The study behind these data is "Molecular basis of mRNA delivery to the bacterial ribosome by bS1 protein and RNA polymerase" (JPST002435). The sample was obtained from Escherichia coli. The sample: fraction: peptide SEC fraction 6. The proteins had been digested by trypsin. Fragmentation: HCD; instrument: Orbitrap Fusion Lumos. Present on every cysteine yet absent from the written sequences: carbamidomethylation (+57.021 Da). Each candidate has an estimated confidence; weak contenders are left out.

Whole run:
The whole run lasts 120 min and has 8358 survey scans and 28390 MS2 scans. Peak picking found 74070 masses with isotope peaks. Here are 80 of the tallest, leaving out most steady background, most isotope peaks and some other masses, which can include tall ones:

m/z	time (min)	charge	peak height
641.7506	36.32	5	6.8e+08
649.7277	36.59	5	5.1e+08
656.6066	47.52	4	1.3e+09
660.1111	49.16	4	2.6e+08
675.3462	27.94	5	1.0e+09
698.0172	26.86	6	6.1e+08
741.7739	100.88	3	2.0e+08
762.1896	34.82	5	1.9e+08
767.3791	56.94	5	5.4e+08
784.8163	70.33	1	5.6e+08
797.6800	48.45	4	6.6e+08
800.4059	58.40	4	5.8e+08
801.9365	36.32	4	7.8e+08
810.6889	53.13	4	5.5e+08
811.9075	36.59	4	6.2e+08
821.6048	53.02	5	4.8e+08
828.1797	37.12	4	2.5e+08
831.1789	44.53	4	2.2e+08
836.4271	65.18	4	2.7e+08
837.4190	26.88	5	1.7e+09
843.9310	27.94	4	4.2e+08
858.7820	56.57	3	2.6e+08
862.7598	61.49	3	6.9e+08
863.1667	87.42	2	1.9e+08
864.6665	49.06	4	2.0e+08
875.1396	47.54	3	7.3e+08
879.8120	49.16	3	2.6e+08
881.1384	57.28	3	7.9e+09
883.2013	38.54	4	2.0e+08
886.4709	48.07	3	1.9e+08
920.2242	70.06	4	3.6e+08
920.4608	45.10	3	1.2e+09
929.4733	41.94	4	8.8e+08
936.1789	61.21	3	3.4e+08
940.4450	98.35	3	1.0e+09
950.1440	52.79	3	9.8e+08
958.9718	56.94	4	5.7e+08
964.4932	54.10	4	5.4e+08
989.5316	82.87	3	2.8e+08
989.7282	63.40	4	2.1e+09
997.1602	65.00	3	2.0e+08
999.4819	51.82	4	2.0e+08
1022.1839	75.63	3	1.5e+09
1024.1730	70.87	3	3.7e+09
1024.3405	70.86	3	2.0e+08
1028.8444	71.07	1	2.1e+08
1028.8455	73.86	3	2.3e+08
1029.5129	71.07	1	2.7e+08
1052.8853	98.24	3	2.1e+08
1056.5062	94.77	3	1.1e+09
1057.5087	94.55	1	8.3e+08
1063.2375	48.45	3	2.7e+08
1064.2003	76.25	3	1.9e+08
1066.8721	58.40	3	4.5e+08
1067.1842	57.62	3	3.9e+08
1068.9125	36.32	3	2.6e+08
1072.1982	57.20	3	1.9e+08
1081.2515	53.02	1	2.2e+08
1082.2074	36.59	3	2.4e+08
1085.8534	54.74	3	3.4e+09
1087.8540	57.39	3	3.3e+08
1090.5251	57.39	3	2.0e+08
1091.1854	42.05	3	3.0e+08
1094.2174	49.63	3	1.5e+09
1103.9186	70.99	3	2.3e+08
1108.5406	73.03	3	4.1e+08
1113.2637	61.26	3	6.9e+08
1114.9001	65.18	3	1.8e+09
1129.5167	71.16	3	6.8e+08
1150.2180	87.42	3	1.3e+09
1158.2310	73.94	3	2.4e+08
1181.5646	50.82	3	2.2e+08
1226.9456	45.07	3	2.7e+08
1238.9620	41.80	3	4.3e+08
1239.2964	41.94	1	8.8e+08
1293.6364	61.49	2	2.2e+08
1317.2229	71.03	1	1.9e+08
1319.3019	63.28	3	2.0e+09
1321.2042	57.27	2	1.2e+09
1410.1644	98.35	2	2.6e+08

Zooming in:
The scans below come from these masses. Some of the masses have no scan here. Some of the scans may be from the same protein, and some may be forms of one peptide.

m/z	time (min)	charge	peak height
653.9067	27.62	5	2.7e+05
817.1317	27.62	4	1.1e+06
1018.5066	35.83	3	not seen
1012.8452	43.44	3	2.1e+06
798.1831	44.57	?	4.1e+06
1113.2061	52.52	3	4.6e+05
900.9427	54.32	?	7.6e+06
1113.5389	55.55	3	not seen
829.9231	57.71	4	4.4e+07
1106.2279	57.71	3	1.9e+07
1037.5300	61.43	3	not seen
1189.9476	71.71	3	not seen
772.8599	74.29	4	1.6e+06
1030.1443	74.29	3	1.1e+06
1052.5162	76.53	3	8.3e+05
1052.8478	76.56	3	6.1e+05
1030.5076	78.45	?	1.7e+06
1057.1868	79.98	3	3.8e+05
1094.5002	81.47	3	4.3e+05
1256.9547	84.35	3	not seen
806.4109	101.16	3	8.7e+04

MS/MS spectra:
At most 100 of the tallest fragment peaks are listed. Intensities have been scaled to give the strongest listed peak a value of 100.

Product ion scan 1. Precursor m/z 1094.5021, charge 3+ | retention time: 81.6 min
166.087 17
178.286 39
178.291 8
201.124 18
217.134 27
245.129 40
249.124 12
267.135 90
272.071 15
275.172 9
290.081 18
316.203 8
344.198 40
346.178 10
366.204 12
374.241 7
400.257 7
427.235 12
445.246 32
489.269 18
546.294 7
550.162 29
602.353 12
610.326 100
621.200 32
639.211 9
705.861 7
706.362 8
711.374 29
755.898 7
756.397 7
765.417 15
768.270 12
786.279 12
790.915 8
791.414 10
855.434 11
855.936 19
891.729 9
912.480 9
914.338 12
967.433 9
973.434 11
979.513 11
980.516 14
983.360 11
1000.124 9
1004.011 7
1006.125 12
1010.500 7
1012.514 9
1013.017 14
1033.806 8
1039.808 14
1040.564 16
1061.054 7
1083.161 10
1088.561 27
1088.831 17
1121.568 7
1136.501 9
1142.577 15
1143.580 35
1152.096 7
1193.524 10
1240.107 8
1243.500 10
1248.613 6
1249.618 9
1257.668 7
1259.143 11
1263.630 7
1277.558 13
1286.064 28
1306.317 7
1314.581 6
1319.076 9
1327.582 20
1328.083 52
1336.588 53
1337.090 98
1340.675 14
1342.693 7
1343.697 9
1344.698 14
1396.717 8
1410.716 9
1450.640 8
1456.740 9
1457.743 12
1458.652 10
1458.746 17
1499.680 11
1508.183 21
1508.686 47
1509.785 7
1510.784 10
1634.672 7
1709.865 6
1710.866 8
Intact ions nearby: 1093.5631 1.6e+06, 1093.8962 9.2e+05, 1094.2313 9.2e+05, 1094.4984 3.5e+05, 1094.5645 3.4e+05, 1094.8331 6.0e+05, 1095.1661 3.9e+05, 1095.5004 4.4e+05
Top candidate: ECYDAFQSLEYEVNTLHTANGQTPFVTF
Match probability: 90%
From: Anaerobic ribonucleoside-triphosphate reductase (nrdD, P28903)
Peak annotations: y1 = 166.09; y2 = 267.14; y3 = 366.20; y5 = 610.33; y6 = 711.37; y9 = 1010.50; y22^2 = 1248.61; b2 = 290.08; b5 = 639.21; b6 = 786.28; b7 = 914.34; b10 = 1243.50; b13 = 1634.67; b19^2 = 1136.50; b20^2 = 1193.52; b22^2 = 1286.06; b23^2 = 1336.59; b25^2 = 1458.65; b26^2 = 1508.18; y2-18 = 249.12; y22-17^2 = 1240.11; b2-18 = 272.07; b4-18 = 550.16; b5-18 = 621.20; b6-18 = 768.27; b8-18 = 983.36; b22-17^2 = 1277.56; b23-18^2 = 1327.58; b23-17^2 = 1328.08; b26-17^2 = 1499.68; parent-17^3 = 1088.83; internal SL = 201.12; internal PF-28 = 217.13; internal PF = 245.13; internal PFV = 344.20; internal TPF = 346.18; internal TPFV = 445.25; b23^2 isotope = 1337.09; b26^2 isotope = 1508.69

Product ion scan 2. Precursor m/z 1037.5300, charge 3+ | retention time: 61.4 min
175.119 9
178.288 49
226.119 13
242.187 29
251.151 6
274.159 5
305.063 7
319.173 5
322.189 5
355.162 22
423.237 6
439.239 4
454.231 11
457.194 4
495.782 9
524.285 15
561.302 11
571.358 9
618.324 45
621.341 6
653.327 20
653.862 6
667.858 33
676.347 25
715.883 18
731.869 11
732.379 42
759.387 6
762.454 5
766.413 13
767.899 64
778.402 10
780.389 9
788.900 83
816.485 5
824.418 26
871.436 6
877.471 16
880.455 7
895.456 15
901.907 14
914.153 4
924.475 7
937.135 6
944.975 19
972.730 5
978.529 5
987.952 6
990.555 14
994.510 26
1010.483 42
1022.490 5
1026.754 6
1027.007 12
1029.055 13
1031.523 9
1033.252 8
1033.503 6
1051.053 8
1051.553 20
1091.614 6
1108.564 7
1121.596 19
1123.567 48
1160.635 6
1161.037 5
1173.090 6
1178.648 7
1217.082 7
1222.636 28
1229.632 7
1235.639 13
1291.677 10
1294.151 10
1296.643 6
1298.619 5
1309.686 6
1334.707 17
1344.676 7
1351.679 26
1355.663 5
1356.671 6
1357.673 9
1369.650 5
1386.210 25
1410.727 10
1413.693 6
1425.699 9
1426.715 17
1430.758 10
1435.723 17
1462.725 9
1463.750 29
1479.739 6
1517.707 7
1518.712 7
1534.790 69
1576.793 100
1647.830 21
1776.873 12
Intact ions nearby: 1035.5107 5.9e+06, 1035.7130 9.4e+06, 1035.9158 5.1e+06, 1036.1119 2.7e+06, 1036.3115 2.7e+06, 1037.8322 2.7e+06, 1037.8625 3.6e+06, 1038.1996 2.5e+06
Top candidate: LHK[Formyl]AHYVLMNVEAPQEVIDELETTFR
Match probability: 80%
Competing matches: anything else [20%]
From: Small ribosomal subunit protein bS6 (rpsF, P0A4D1), if the peptide is right
Peak annotations: y1 = 175.12; y2 = 322.19; y3 = 423.24; y4 = 524.29; y5 = 653.33; y6 = 766.41; y7 = 895.46; y8 = 1010.48; y9 = 1123.57; y10 = 1222.64; y11 = 1351.68; y11^2 = 676.35; y12 = 1479.74; y13 = 1576.79; y13^2 = 788.90; y14 = 1647.83; y14^2 = 824.42; y15 = 1776.87; b2 = 251.15; b6 = 778.40; b7 = 877.47; b7^2 = 439.24; b8 = 990.56; b8^2 = 495.78; b9 = 1121.60; b9^2 = 561.30; b10 = 1235.64; b10^2 = 618.32; b11 = 1334.71; b11^2 = 667.86; b12 = 1463.75; b12^2 = 732.38; b13 = 1534.79; b13^2 = 767.90; b15^2 = 880.46; b16^2 = 944.98; b17^2 = 994.51; b18^2 = 1051.05; b19^2 = 1108.56; b20^2 = 1173.09; b21^2 = 1229.63; b22^2 = 1294.15; b23^2 = 1344.68; y13-17^2 = 780.39; b13-17^2 = 759.39; parent-18^3 = 1031.52; internal PQ = 226.12; internal PQE = 355.16; internal PQEV = 454.23

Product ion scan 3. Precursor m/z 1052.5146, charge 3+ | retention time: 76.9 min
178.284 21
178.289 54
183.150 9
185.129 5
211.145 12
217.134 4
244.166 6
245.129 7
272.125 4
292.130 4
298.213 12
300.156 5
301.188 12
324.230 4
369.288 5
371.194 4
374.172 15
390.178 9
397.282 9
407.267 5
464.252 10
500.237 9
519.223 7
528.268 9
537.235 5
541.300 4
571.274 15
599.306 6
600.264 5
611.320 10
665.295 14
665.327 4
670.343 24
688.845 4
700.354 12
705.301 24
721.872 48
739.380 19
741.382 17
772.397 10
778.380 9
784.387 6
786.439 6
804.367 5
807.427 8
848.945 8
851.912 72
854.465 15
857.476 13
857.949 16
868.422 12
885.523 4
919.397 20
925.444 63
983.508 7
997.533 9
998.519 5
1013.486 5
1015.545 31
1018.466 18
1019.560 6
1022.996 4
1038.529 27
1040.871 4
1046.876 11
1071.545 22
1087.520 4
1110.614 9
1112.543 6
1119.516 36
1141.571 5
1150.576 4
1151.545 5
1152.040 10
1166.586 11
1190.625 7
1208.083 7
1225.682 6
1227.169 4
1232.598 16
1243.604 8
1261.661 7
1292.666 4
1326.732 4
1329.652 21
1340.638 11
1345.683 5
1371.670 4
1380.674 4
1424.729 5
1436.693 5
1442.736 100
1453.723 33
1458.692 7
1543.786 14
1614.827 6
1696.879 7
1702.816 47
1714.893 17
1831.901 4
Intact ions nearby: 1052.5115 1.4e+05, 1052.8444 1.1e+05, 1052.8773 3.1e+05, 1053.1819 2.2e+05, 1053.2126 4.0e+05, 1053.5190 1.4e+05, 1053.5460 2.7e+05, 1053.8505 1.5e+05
Top candidate: AEADLAVALEENNIPFEYQLGEGAFYGPK
Match probability: 99%
From: Threonine--tRNA ligase (thrS, Q8XE27)
Peak annotations: y2 = 244.17; y3 = 301.19; y4 = 464.25; y5 = 611.32; y7 = 739.38; y8 = 868.42; y9 = 925.44; y10 = 1038.53; y11 = 1166.59; y12 = 1329.65; y12^2 = 665.33; y13 = 1458.69; y15 = 1702.82; y15^2 = 851.91; y20^2 = 1151.55; y21^2 = 1208.08; y22^2 = 1243.60; b3 = 272.13; b5 = 500.24; b6 = 571.27; b7 = 670.34; b8 = 741.38; b9 = 854.47; b10 = 983.51; b11 = 1112.54; b13 = 1340.64; b14 = 1453.72; y18-18^2 = 1013.49; b14-17 = 1436.69; internal ADL = 300.16; internal ADLA = 371.19; internal PFE = 374.17; internal PFEY = 537.24; internal PFEYQ = 665.30; internal PFEYQL = 778.38; y20^2 isotope = 1152.04

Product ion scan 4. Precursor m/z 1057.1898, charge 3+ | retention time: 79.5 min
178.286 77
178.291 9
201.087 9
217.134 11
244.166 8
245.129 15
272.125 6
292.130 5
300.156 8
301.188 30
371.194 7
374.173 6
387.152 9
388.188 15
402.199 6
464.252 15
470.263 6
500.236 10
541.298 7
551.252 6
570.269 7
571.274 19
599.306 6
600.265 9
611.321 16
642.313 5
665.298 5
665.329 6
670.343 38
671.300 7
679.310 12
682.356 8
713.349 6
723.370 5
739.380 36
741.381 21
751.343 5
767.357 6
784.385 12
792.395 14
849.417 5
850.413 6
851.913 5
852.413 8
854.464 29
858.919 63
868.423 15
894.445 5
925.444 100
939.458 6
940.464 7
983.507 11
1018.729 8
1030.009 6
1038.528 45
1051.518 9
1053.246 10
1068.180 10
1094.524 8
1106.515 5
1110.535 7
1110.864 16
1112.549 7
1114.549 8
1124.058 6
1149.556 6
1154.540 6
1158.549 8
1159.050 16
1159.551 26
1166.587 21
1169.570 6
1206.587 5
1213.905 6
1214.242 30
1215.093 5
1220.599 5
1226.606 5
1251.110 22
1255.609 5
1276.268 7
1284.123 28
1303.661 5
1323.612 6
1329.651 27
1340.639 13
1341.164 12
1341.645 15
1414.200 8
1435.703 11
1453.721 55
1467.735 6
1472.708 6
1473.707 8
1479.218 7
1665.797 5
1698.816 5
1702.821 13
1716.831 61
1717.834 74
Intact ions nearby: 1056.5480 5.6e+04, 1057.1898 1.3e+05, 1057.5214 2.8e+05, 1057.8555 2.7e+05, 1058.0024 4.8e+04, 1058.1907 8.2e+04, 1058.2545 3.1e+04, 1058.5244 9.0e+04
Against scan 3, this peptide measures about 14.03 Da heavier. The peaks in common include scan 3's y5, y7, y8, y9, y10, y11, y12 and y12^2. Moved by the same mass, divided by the ion's charge: scan 3's y13 to 1472.71, y15 to 1716.83, y15^2 to 858.92, y20^2 to 1158.55, y21^2 to 1215.09.
Top candidate: AEADLAVALEENNIPFE[Methyl]YQLGEGAFYGPK
Match probability: 90%
From: Threonine--tRNA ligase (thrS, Q8XE27)
Peak annotations: y2 = 244.17; y3 = 301.19; y4 = 464.25; y5 = 611.32; y6 = 682.36; y7 = 739.38; y8 = 868.42; y9 = 925.44; y10 = 1038.53; y11 = 1166.59; y12 = 1329.65; y12^2 = 665.33; y13 = 1472.71; y15 = 1716.83; y15^2 = 858.92; y20^2 = 1158.55; y21^2 = 1215.09; b2 = 201.09; b3 = 272.13; b4 = 387.15; b5 = 500.24; b6 = 571.27; b7 = 670.34; b8 = 741.38; b9 = 854.46; b10 = 983.51; b11 = 1112.55; b13 = 1340.64; b14 = 1453.72; y8-18 = 850.41; y11-17 = 1149.56; y15-18 = 1698.82; y21-17^2 = 1206.59; b8-18 = 723.37; b13-17 = 1323.61; b14-18 = 1435.70; parent-17^3 = 1051.52; internal PF-28 = 217.13; internal PF = 245.13; internal YQ = 292.13; internal ADL = 300.16; internal ADLA = 371.19; internal PFE[Methyl] = 388.19; internal PFE[Methyl]Y = 551.25; internal PFE[Methyl]YQ = 679.31; internal PFE[Methyl]YQL = 792.40; y20^2 isotope = 1159.05; y20^2 2nd isotope = 1159.55; b13 isotope = 1341.65; y13 isotope = 1473.71; y15 isotope = 1717.83

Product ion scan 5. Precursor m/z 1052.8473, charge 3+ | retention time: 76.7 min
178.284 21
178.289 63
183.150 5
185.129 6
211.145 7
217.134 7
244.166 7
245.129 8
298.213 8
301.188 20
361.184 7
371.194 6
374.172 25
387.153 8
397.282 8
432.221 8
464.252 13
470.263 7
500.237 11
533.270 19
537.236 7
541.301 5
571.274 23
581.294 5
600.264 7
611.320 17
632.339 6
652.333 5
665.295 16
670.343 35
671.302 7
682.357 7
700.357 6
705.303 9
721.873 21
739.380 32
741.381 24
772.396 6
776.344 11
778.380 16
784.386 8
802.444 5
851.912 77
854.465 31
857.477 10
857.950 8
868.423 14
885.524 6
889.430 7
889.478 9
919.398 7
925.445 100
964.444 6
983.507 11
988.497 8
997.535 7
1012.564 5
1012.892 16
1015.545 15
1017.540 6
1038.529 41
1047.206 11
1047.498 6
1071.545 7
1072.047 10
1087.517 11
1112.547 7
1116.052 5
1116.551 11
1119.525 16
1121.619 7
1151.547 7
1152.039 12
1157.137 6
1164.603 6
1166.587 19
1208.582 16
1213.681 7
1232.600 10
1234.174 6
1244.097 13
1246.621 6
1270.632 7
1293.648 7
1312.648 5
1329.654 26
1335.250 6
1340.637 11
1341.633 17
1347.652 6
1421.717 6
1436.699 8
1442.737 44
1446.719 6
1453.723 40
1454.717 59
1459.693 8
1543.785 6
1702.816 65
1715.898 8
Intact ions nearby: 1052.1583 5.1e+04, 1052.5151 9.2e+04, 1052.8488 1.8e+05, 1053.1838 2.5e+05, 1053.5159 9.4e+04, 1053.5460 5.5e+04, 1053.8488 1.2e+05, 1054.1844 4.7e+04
Top candidate: AEADLAVALEENNIPFEYQLGEGAFYGPK as its M+1 isotope
Match probability: 35%
Competing matches: AEADLAVALEENN[Deamidated]IPFEYQLGEGAFYGPK [35%]; AEADLAVALEEN[Deamidated]NIPFEYQLGEGAFYGPK [20%]
From: Threonine--tRNA ligase (thrS, Q8XE27)
Peak annotations under the best match: y2 = 244.17; y3 = 301.19; y4 = 464.25; y5 = 611.32; y6 = 682.36; y7 = 739.38; y8 = 868.42; y9 = 925.45; y10 = 1038.53; y11 = 1166.59; y12 = 1329.65; y15 = 1702.82; y15^2 = 851.91; y20^2 = 1151.55; b4 = 387.15; b5 = 500.24; b6 = 571.27; b7 = 670.34; b8 = 741.38; b9 = 854.47; b10 = 983.51; b11 = 1112.55; b13 = 1340.64; b14 = 1453.72; b7-18 = 652.33; b12-18 = 1208.58; b14-17 = 1436.70; a13 = 1312.65; internal IP-28 = 183.15; internal LA = 185.13; internal IP = 211.15; internal PF-28 = 217.13; internal PF = 245.13; internal ADLA = 371.19; internal PFE = 374.17; internal PFEY = 537.24; internal PFEYQ = 665.30; internal PFEYQL = 778.38; y20^2 isotope = 1152.04; b13 isotope = 1341.63; b14 isotope = 1454.72

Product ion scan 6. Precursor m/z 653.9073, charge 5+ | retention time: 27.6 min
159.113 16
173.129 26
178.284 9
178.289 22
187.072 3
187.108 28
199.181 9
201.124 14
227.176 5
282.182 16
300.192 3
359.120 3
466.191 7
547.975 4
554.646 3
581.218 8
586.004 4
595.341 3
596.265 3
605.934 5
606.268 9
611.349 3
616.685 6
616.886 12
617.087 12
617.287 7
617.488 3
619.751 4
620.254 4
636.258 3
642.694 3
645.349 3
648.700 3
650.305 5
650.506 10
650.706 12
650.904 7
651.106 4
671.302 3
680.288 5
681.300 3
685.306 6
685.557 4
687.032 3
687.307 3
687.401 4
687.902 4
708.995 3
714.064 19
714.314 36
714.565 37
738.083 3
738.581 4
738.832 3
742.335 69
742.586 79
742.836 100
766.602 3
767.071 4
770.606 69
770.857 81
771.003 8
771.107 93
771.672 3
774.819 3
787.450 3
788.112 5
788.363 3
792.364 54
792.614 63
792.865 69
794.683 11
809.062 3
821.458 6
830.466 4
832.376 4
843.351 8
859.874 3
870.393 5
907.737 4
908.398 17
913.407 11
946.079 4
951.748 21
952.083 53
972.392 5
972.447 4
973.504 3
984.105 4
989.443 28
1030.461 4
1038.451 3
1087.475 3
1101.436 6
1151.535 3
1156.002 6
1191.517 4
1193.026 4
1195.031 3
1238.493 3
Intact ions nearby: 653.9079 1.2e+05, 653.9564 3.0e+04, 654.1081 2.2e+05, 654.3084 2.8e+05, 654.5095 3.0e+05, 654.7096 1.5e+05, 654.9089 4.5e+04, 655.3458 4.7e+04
Top candidate: VSILDENIAHDDKPGLYFHEEYVDMCR
Match probability: 99%
From: Threonine--tRNA ligase (thrS, Q8XE27)
Peak annotations: y3 = 466.19; y4 = 581.22; y5 = 680.29; y6 = 843.35; y7 = 972.39; y8 = 1101.44; y9 = 1238.49; y9^2 = 619.75; y11^2 = 774.82; y13^2 = 859.87; y14^2 = 908.40; y14^3 = 605.93; y15^2 = 972.45; y17^2 = 1087.48; y18^2 = 1156.00; y18^3 = 771.00; y19^2 = 1191.52; y19^3 = 794.68; y20^3 = 832.38; y21^3 = 870.39; y22^3 = 913.41; y23^3 = 951.75; y24^3 = 989.44; y25^5 = 616.69; b2 = 187.11; b3 = 300.19; b3-18 = 282.18; a2 = 159.11; parent-18^5 = 650.31; parent-17^5 = 650.51; y14^3 isotope = 606.27; y25^5 isotope = 616.89; y25^5 2nd isotope = 617.09; y25^5 3rd isotope = 617.29; y9^2 isotope = 620.25; parent-17^5 isotope = 650.71; parent-17^5 2nd isotope = 650.90; parent-17^5 3rd isotope = 651.11; y23^3 isotope = 952.08

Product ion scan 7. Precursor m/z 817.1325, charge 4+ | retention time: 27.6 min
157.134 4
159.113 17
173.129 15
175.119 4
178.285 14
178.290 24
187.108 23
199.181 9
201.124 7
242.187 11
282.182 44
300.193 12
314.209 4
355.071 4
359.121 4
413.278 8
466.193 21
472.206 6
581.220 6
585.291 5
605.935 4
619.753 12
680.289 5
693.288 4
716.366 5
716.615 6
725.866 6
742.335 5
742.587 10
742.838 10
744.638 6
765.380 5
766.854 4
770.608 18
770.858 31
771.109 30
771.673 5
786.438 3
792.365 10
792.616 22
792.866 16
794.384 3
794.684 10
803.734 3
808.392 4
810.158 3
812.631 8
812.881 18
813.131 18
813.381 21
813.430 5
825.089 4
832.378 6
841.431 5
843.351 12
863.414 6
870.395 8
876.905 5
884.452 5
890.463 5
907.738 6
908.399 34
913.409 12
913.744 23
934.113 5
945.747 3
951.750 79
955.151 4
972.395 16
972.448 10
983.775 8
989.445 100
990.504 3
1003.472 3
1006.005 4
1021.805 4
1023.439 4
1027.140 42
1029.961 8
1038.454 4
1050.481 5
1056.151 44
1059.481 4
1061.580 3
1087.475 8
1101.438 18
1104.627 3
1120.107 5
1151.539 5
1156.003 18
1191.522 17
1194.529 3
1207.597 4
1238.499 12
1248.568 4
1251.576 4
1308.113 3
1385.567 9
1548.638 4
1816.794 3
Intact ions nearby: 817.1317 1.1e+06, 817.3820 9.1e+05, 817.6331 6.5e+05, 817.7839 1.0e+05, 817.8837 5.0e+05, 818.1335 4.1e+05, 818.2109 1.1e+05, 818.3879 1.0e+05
The same neutral mass as scan 6, in a different charge state and at about the same time. Shared peaks include that scan's y18^2, y19^2, y19^3, y20^3, y21^3, y22^3, y23^3 and y24^3.
Top candidate: VSILDENIAHDDKPGLYFHEEYVDMCR
Match probability: 99%
From: Threonine--tRNA ligase (thrS, Q8XE27)
Peak annotations: y1 = 175.12; y3 = 466.19; y4 = 581.22; y5 = 680.29; y6 = 843.35; y7 = 972.40; y8 = 1101.44; y9 = 1238.50; y9^2 = 619.75; y10 = 1385.57; y10^2 = 693.29; y11 = 1548.64; y14^2 = 908.40; y14^3 = 605.94; y15^2 = 972.45; y16^2 = 1029.96; y17^2 = 1087.48; y18^2 = 1156.00; y19^2 = 1191.52; y19^3 = 794.68; y20^3 = 832.38; y21^3 = 870.40; y22^3 = 913.41; y23^3 = 951.75; y24^3 = 989.45; y24^4 = 742.34; y25^3 = 1027.14; y25^4 = 770.61; y26^3 = 1056.15; y26^4 = 792.37; b2 = 187.11; b3 = 300.19; b4 = 413.28; b11 = 1207.60; b13^2 = 725.87; b20^3 = 765.38; b21^3 = 808.39; b24^3 = 934.11; b3-18 = 282.18; b15-17^2 = 794.38; b18-17^2 = 1006.01; a2 = 159.11; parent-18^4 = 812.63; parent-17^4 = 812.88; internal SI-28 = 173.13; internal SI = 201.12; internal SIL = 314.21; internal DEN = 359.12; internal LDEN = 472.21; y24^4 isotope = 742.59; y24^4 2nd isotope = 742.84; y25^4 isotope = 770.86; y25^4 2nd isotope = 771.11; y26^4 isotope = 792.62; y26^4 2nd isotope = 792.87; parent-17^4 isotope = 813.13; parent-17^4 2nd isotope = 813.38; y22^3 isotope = 913.74

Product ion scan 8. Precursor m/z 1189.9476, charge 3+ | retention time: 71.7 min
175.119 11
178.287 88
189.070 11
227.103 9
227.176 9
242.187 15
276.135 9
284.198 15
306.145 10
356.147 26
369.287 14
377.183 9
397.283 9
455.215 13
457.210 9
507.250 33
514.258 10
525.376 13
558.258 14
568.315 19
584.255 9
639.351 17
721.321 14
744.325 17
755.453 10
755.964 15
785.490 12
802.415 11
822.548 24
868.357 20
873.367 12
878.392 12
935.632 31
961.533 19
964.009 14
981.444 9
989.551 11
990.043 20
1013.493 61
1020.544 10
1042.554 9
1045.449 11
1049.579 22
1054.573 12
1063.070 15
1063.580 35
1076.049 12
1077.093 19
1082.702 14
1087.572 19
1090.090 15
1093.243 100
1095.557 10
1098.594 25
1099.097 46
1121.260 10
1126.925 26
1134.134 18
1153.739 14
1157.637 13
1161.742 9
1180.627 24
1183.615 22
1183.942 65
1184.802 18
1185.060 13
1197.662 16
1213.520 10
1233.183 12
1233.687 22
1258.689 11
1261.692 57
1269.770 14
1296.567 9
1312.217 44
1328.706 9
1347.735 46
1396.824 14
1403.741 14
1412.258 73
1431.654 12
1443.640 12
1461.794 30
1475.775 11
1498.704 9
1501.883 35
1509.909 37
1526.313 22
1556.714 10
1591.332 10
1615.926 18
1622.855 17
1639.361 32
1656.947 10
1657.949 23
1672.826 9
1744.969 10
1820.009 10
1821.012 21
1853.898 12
Top candidate: GMTPEEVEATGAQIILGNTFHLWLRPGQEIMK as its M+1 isotope
Match probability: 90%
From: Queuine tRNA-ribosyltransferase (tgt, P0A849)
Peak annotations: y7 = 802.42; y16^2 = 964.01; y17^2 = 1020.54; y18^2 = 1077.09; y20^2 = 1197.66; y21^2 = 1233.18; y22^2 = 1261.69; y23^2 = 1312.22; y24^2 = 1347.74; y25^2 = 1412.26; y26^2 = 1461.79; y27^2 = 1526.31; y29^2 = 1639.36; y29^3 = 1093.24; y30^3 = 1126.93; b2 = 189.07; b7 = 744.33; b8 = 873.37; b10 = 1045.45; y9-17 = 1054.57; y25-17^2 = 1403.74; parent-18^3 = 1183.62; parent-17^3 = 1183.94; internal ILG = 284.20; internal PEE = 356.15; internal IILG = 397.28; internal PEEV = 455.22; internal PEEVE = 584.26; y21^2 isotope = 1233.69

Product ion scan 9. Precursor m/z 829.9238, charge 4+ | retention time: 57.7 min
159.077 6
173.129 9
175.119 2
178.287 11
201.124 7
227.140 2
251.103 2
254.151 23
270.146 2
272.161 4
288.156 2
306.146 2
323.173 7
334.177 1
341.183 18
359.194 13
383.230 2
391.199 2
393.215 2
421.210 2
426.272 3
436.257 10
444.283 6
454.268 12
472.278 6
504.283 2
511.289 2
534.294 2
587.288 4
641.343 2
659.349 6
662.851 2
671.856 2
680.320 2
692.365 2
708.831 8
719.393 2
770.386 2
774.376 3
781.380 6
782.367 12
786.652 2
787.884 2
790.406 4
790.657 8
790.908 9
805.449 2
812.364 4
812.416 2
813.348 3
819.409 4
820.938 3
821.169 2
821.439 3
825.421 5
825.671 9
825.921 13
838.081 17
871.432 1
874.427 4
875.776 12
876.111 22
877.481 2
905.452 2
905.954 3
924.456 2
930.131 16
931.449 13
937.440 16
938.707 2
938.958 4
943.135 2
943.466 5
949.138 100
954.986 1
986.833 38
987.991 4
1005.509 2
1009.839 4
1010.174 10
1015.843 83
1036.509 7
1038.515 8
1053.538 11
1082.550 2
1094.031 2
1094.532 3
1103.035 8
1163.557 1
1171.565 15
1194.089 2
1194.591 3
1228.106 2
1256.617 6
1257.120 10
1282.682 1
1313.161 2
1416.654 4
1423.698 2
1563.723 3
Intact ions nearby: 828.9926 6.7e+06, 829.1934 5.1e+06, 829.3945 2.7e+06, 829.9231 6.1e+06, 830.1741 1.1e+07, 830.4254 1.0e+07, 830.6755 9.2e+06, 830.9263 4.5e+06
Top candidate: ASISLGYIGIHETINALFGGEHVYDNEQLR
Match probability: 99%
From: Anaerobic ribonucleoside-triphosphate reductase (nrdD, P28903)
Peak annotations: y1 = 175.12; y5 = 659.35; y6 = 774.38; y7 = 937.44; y8 = 1036.51; y9^2 = 587.29; y11^2 = 680.32; y12 = 1416.65; y12^2 = 708.83; y13 = 1563.72; y13^2 = 782.37; y15^2 = 874.43; y16^2 = 931.45; y17^2 = 987.99; y18^2 = 1038.52; y19^2 = 1103.04; y20^2 = 1171.57; y20^3 = 781.38; y21^2 = 1228.11; y22^2 = 1256.62; y22^3 = 838.08; y23^2 = 1313.16; y23^3 = 875.78; y24^3 = 930.13; y25^3 = 949.14; y26^3 = 986.83; y27^3 = 1015.84; y28^3 = 1053.54; y28^4 = 790.41; y29^3 = 1082.55; b2 = 159.08; b3 = 272.16; b4 = 359.19; b5 = 472.28; b7 = 692.37; b8 = 805.45; b13^2 = 671.86; b16^2 = 820.94; b17^2 = 877.48; y5-18 = 641.34; y19-18^2 = 1094.03; y19-17^2 = 1094.53; b3-18 = 254.15; b4-18 = 341.18; b5-18 = 454.27; b6-18 = 511.29; b13-18^2 = 662.85; b14-18^2 = 719.39; a5 = 444.28; parent-18^4 = 825.42; parent-17^4 = 825.67; internal SI-28 = 173.13; internal SI = 201.12; internal SIS-18 = 270.15; internal SIS = 288.16; internal LGY = 334.18; internal GYIG = 391.20; internal SLGY = 421.21; y28^4 isotope = 790.66; y28^4 2nd isotope = 790.91; b16^2 isotope = 821.44; parent-17^4 isotope = 825.92; y23^3 isotope = 876.11; y22^2 isotope = 1257.12

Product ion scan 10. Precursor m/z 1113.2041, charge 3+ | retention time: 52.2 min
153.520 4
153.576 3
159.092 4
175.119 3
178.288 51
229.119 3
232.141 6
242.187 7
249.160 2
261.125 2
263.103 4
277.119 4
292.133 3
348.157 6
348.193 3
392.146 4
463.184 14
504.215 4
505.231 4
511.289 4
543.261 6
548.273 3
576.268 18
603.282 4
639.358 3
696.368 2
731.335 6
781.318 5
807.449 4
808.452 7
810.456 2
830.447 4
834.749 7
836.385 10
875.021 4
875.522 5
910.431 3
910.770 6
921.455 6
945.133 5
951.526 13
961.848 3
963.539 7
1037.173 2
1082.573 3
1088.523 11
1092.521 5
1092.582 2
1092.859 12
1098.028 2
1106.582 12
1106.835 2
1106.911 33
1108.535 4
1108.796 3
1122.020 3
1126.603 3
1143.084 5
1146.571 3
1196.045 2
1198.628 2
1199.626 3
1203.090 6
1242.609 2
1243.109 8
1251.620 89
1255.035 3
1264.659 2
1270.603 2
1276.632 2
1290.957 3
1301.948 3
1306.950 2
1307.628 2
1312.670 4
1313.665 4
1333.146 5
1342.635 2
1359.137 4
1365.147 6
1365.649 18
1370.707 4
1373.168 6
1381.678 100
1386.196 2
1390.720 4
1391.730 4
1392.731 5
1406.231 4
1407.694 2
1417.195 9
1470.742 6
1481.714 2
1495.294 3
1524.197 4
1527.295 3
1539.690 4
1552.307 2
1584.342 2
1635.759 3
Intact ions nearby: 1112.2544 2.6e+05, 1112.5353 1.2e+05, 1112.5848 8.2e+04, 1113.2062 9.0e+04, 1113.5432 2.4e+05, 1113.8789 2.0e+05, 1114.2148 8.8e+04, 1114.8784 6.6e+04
Top candidate: IDFEAPYPPLANGGFICYGEYPNIQHNLK
Match probability: 99%
From: Anaerobic ribonucleoside-triphosphate reductase (nrdD, P28903)
Peak annotations: y5 = 639.36; y8 = 963.54; y9 = 1126.60; y11 = 1312.67; y13 = 1635.76; y19^2 = 1098.03; y21^2 = 1203.09; y22^2 = 1251.62; y23^2 = 1333.15; y24^2 = 1381.68; y25^2 = 1417.20; y26^2 = 1481.71; y27^3 = 1037.17; b2 = 229.12; b4 = 505.23; b5 = 576.27; b7 = 836.39; y2-18 = 242.19; y22-18^2 = 1242.61; y22-17^2 = 1243.11; y24-17^2 = 1373.17; a3 = 348.19; a5 = 548.27; internal PY = 261.13; internal DF = 263.10; internal FE = 277.12; internal FEA = 348.16; internal DFE = 392.15; internal DFEA = 463.18; y11 isotope = 1313.67

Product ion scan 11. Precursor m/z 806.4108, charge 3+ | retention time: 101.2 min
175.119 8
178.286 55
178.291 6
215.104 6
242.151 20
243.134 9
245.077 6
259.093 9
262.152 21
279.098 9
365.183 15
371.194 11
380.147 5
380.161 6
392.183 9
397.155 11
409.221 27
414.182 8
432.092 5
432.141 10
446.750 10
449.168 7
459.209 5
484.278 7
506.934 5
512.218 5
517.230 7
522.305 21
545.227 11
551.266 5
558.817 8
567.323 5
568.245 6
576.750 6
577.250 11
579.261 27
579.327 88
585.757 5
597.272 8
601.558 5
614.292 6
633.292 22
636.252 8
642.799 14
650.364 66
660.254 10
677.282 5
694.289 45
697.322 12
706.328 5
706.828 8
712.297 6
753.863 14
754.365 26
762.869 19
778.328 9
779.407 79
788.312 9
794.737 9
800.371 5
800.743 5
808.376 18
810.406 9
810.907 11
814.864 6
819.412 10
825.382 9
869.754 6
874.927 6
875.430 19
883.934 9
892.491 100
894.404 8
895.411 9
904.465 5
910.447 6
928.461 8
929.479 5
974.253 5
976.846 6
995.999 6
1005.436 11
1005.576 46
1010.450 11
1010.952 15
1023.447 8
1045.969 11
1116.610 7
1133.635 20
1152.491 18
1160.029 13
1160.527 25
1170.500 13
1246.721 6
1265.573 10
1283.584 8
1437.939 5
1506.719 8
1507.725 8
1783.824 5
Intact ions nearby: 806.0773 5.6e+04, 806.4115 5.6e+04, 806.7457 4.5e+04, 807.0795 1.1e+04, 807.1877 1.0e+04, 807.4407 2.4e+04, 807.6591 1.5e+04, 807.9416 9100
Top candidate: RCHLIS[Dehydrated]YQEDGALLQELFSR
Match probability: 15%
Competing matches: RCHLISYQED[Dehydrated]GALLQELFSR [15%]; RCHLISYQE[Dehydrated]DGALLQELFSR [10%]; anything else [60%]
These differ only in where the modification sits.
From: Amino-acid acetyltransferase (argA, P0A6C7), if the peptide is right
Peak annotations under the best match: y1 = 175.12; y2 = 262.15; y3 = 409.22; y4 = 522.31; y6 = 779.41; y7 = 892.49; y7^2 = 446.75; y8 = 1005.58; y10 = 1133.64; y10^2 = 567.32; b10^2 = 642.80; b12^2 = 706.83; b15^2 = 883.93; y10-17 = 1116.61; b13-18 = 1507.73; b13-18^2 = 754.37; b14-18^2 = 810.91; b15-18^2 = 874.93; b15-17^2 = 875.43; b17-18^2 = 996.00; internal GAL = 242.15; internal LQE = 371.19; internal LLQE = 484.28

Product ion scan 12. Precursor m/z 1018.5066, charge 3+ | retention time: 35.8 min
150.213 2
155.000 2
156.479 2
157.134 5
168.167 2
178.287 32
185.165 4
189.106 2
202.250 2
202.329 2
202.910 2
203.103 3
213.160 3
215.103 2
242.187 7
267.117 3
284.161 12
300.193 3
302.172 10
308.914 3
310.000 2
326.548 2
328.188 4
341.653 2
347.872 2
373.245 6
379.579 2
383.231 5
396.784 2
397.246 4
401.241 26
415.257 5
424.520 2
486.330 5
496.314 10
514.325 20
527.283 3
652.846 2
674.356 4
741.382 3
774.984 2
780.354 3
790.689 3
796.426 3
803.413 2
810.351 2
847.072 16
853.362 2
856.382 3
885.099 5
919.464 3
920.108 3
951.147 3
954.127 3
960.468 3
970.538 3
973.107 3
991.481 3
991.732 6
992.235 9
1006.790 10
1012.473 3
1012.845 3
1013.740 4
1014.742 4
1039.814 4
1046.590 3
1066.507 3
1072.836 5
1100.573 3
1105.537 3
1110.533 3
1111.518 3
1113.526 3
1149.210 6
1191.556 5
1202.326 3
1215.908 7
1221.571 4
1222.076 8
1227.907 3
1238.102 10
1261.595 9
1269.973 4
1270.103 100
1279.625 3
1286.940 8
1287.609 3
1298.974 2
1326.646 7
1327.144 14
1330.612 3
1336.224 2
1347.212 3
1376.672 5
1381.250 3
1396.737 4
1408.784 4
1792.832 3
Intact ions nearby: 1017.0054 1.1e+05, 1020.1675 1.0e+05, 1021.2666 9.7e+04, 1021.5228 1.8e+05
Top candidate: TTVVIPPQNDIDLHANDM[Oxidation]NFVAIAENGK as its M+1 isotope
Match probability: 40%
Competing matches: TTVVIPPQNDIDLHANDM[Oxidation]NFVAIAEN[Deamidated]GK [5%]; anything else [55%]
From: Sulfite reductase [NADPH] hemoprotein beta-component (cysI, Q8X7U2), if the peptide is right
Peak annotations under the best match: y22^2 = 1221.57; y23^2 = 1270.10; y24^2 = 1326.65; b2 = 203.10; b3 = 302.17; b4 = 401.24; b5 = 514.33; y23-64^2 = 1238.10; y23-17^2 = 1261.60; b3-18 = 284.16; b4-18 = 383.23; b5-18 = 496.31; a4 = 373.25; a5 = 486.33; internal TVV = 300.19; y22^2 isotope = 1222.08; y24^2 isotope = 1327.14

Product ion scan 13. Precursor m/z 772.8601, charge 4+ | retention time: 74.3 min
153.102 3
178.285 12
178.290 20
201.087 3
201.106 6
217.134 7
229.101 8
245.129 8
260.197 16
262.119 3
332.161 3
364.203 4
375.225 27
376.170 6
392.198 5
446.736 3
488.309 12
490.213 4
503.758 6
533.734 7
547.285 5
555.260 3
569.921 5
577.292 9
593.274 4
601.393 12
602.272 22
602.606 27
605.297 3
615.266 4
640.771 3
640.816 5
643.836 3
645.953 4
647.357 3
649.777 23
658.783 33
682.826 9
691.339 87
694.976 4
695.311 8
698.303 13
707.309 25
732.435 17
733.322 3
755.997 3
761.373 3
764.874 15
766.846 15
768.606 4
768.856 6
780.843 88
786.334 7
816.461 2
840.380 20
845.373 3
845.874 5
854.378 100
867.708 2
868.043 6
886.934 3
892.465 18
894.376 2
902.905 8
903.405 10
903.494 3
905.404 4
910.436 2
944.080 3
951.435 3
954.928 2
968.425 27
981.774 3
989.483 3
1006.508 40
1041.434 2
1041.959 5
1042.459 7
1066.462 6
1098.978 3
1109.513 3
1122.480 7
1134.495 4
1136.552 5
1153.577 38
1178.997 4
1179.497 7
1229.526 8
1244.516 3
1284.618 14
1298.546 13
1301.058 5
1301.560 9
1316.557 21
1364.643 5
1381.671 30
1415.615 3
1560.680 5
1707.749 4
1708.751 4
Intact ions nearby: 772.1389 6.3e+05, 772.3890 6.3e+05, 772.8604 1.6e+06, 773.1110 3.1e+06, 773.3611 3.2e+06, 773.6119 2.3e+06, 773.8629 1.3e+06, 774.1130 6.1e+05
Top candidate: GDIHYHDLDYSPFFPMFNCMLIDLK
Match probability: 99%
From: Anaerobic ribonucleoside-triphosphate reductase (nrdD, P28903)
Peak annotations: y2 = 260.20; y3 = 375.23; y4 = 488.31; y5 = 601.39; y6 = 732.44; y7 = 892.47; y7^2 = 446.74; y8 = 1006.51; y8^2 = 503.76; y9 = 1153.58; y9^2 = 577.29; y10 = 1284.62; y11 = 1381.67; y11^2 = 691.34; y12^2 = 764.87; y14^2 = 886.93; b8 = 951.44; b9 = 1066.46; b9^2 = 533.73; b10 = 1229.53; b10^2 = 615.27; b11 = 1316.56; b11^2 = 658.78; b12^2 = 707.31; b13 = 1560.68; b13^2 = 780.84; b14 = 1707.75; b14^2 = 854.38; b14^3 = 569.92; b15^2 = 902.91; b15^3 = 602.27; b16^2 = 968.43; b16^3 = 645.95; b17^2 = 1041.96; b17^3 = 694.98; b18^2 = 1098.98; b19^2 = 1179.00; b19^3 = 786.33; b20^2 = 1244.52; b21^2 = 1301.06; b21^3 = 867.71; b22^3 = 905.40; y8-17 = 989.48; y9-17 = 1136.55; y11-17 = 1364.64; y11-17^2 = 682.83; b11-18 = 1298.55; b11-18^2 = 649.78; b12-18^2 = 698.30; b14-18^2 = 845.37; parent-17^4 = 768.61; internal PM-28 = 201.11; internal PF-28 = 217.13; internal PM = 229.10; internal PF = 245.13; internal FN = 262.12; internal SPF = 332.16; internal FPM = 376.17; internal PFF = 392.20; internal PMFN = 490.21; b15^3 isotope = 602.61; b17^3 isotope = 695.31; parent-17^4 isotope = 768.86; b14-18^2 isotope = 845.87; b21^3 isotope = 868.04; b15^2 isotope = 903.41; b17^2 isotope = 1042.46; b19^2 isotope = 1179.50; b21^2 isotope = 1301.56; b14 isotope = 1708.75

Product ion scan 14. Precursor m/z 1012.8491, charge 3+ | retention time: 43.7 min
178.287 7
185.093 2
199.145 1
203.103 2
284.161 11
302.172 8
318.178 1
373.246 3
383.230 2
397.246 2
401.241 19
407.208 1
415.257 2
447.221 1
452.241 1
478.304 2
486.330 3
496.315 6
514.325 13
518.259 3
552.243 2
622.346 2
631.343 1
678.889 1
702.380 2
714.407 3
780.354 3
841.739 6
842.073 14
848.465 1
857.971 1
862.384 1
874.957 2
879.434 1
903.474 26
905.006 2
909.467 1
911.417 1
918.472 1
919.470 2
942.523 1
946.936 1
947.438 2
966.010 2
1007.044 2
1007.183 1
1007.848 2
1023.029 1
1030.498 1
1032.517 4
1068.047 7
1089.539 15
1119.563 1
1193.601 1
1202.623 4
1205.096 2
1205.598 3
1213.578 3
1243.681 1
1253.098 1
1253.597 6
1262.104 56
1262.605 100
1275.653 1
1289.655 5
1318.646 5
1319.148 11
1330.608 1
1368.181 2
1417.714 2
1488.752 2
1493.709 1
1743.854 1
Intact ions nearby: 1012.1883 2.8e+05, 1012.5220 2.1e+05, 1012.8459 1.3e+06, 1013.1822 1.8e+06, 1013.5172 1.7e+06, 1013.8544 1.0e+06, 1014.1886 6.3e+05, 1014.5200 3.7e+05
Top candidate: TTVVIPPQNDIDLHANDMNFVAIAENGK
Match probability: 90%
From: Sulfite reductase [NADPH] hemoprotein beta-component (cysI, Q8X7U2)
Peak annotations: y3 = 318.18; y4 = 447.22; y5 = 518.26; y6 = 631.34; y7 = 702.38; y11 = 1193.60; y14 = 1493.71; y16 = 1743.85; y22^2 = 1213.58; y23^2 = 1262.10; y24^2 = 1318.65; y25^2 = 1368.18; y26^2 = 1417.71; b2 = 203.10; b3 = 302.17; b4 = 401.24; b5 = 514.33; y23-18^2 = 1253.10; y23-17^2 = 1253.60; b2-18 = 185.09; b3-18 = 284.16; b4-18 = 383.23; b5-18 = 496.32; b12-18 = 1275.65; a4 = 373.25; a5 = 486.33; internal PPQND = 552.24; y23^2 isotope = 1262.61; y24^2 isotope = 1319.15

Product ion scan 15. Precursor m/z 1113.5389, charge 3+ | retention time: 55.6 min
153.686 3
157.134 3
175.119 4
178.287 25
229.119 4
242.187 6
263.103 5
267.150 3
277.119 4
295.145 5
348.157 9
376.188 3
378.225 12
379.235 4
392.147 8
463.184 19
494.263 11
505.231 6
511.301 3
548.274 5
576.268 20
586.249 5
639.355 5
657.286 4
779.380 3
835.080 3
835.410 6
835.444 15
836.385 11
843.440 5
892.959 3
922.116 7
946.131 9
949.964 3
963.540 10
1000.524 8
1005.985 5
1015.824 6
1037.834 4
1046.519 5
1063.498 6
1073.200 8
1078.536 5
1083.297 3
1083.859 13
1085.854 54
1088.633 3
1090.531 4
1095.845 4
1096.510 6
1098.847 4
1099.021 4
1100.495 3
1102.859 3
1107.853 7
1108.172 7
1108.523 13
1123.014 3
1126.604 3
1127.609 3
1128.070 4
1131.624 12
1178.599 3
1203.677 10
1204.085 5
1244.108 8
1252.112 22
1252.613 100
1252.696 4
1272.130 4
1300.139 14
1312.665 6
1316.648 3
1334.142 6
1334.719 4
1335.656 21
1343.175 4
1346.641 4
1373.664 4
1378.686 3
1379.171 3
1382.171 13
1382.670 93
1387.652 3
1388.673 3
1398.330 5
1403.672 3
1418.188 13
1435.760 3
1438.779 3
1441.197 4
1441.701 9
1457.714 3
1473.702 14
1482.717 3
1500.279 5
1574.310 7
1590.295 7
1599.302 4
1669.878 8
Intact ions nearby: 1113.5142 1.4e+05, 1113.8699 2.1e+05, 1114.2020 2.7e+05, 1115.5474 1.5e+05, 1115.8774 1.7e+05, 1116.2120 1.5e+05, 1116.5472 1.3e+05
Compared with scan 10, the neutral mass is about 1.00 Da heavier. Shared peaks include scan 10's b2, b4, b5, b7, y5, y8, y9 and y11. Shifted by that mass, divided by the ion's charge: scan 10's y22^2 to 1252.11, y24^2 to 1382.17.
Top candidate: IDFEAPYPPLAN[Deamidated]GGFICYGEYPNIQHNLK
Match probability: 55%
Competing matches: anything else [45%]
From: Anaerobic ribonucleoside-triphosphate reductase (nrdD, P28903), if the peptide is right
Peak annotations: y4 = 511.30; y5 = 639.36; y8 = 963.54; y9 = 1126.60; y11 = 1312.67; y22^2 = 1252.11; y24^2 = 1382.17; b2 = 229.12; b3 = 376.19; b4 = 505.23; b5 = 576.27; b7 = 836.39; y2-18 = 242.19; y12-18 = 1457.71; y24-17^2 = 1373.66; y26-17^2 = 1473.70; a5 = 548.27; parent-17^3 = 1107.85; y9 isotope = 1127.61

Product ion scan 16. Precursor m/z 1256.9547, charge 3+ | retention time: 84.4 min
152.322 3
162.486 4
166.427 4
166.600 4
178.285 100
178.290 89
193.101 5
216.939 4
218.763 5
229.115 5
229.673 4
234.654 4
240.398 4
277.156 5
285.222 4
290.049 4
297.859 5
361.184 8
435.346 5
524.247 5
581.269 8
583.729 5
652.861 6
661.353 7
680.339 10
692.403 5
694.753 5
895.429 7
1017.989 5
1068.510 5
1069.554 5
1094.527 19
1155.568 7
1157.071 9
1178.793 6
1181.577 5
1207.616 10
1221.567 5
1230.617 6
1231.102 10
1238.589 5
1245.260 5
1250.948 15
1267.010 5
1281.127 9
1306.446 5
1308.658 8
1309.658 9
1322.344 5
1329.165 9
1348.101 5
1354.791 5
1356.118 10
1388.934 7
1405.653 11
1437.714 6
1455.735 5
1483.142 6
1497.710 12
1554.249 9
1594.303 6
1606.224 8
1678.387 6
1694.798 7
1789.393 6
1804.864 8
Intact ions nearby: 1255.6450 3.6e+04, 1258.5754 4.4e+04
Top candidate: YLLDGVIALVDAVHADEQM[Oxidation]N[Deamidated]QFTIAQSQVGYADR as its M+1 isotope
Match probability: 50%
Competing matches: YLLDGVIALVDAVHADEQ[Deamidated]M[Oxidation]NQFTIAQSQVGYADR as its M+1 isotope [20%]; YLLDGVIALVDAVHADEQM[Oxidation]NQ[Deamidated]FTIAQSQVGYADR as its M+1 isotope [15%]
From: Zinc chaperone YjiA (yjiA, P24203)
Peak annotations under the best match: y3 = 361.18; y4 = 524.25; y5 = 581.27; y6 = 680.34; y8 = 895.43; y10 = 1094.53; y11 = 1207.62; y12 = 1308.66; y13 = 1455.74; y24^2 = 1356.12; y25^2 = 1405.65; y27^2 = 1497.71; y28^2 = 1554.25; b2 = 277.16; b6 = 661.35; b21^2 = 1157.07; b23^2 = 1281.13; b29^2 = 1594.30; y13-18 = 1437.71; b24-17^2 = 1329.17; parent-17^3 = 1250.95; y12 isotope = 1309.66

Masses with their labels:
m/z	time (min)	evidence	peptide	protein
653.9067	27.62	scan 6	VSILDENIAHDDKPGLYFHEEYVDMCR	thrS
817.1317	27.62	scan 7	VSILDENIAHDDKPGLYFHEEYVDMCR	thrS
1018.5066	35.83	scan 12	TTVVIPPQNDIDLHANDM[Oxidation]NFVAIAENGK as its M+1 isotope (only a guess)	cysI, if the peptide is right
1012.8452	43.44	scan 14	TTVVIPPQNDIDLHANDMNFVAIAENGK	cysI
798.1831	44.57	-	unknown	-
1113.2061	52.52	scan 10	IDFEAPYPPLANGGFICYGEYPNIQHNLK	nrdD
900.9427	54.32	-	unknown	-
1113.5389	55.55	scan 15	IDFEAPYPPLAN[Deamidated]GGFICYGEYPNIQHNLK (uncertain)	nrdD, if the peptide is right
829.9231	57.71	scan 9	ASISLGYIGIHETINALFGGEHVYDNEQLR	nrdD
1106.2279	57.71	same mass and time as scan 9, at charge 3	ASISLGYIGIHETINALFGGEHVYDNEQLR	nrdD
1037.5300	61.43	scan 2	LHK[Formyl]AHYVLMNVEAPQEVIDELETTFR (uncertain)	rpsF, if the peptide is right
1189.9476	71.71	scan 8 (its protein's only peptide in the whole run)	GMTPEEVEATGAQIILGNTFHLWLRPGQEIMK as its M+1 isotope	tgt (rests on one peptide)
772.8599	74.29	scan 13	GDIHYHDLDYSPFFPMFNCMLIDLK	nrdD
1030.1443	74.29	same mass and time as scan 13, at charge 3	GDIHYHDLDYSPFFPMFNCMLIDLK	nrdD
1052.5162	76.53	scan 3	AEADLAVALEENNIPFEYQLGEGAFYGPK	thrS
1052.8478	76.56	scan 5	AEADLAVALEENNIPFEYQLGEGAFYGPK as its M+1 isotope (modification uncertain)	thrS
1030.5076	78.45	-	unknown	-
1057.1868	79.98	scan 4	AEADLAVALEENNIPFE[Methyl]YQLGEGAFYGPK	thrS
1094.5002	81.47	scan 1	ECYDAFQSLEYEVNTLHTANGQTPFVTF	nrdD
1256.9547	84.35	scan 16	YLLDGVIALVDAVHADEQM[Oxidation]N[Deamidated]QFTIAQSQVGYADR as its M+1 isotope (uncertain)	yjiA
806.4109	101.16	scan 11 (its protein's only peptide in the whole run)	RCHLIS[Dehydrated]YQEDGALLQELFSR (only a guess)	argA, if the peptide is right (rests on one peptide)

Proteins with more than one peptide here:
- Scans 1, 9, 10 and 13: 4 peptides of Anaerobic ribonucleoside-triphosphate reductase (nrdD, P28903). These scans cover residues 157-181, 266-293, 485-514 and 591-619 of its 712 residues. Scan 15 may belong here too.
- Scans 3, 4, 5, 6 and 7: 2 peptides of Threonine--tRNA ligase (thrS, Q8XE27). These scans cover residues 157-183 and 437-465 of its 642 residues.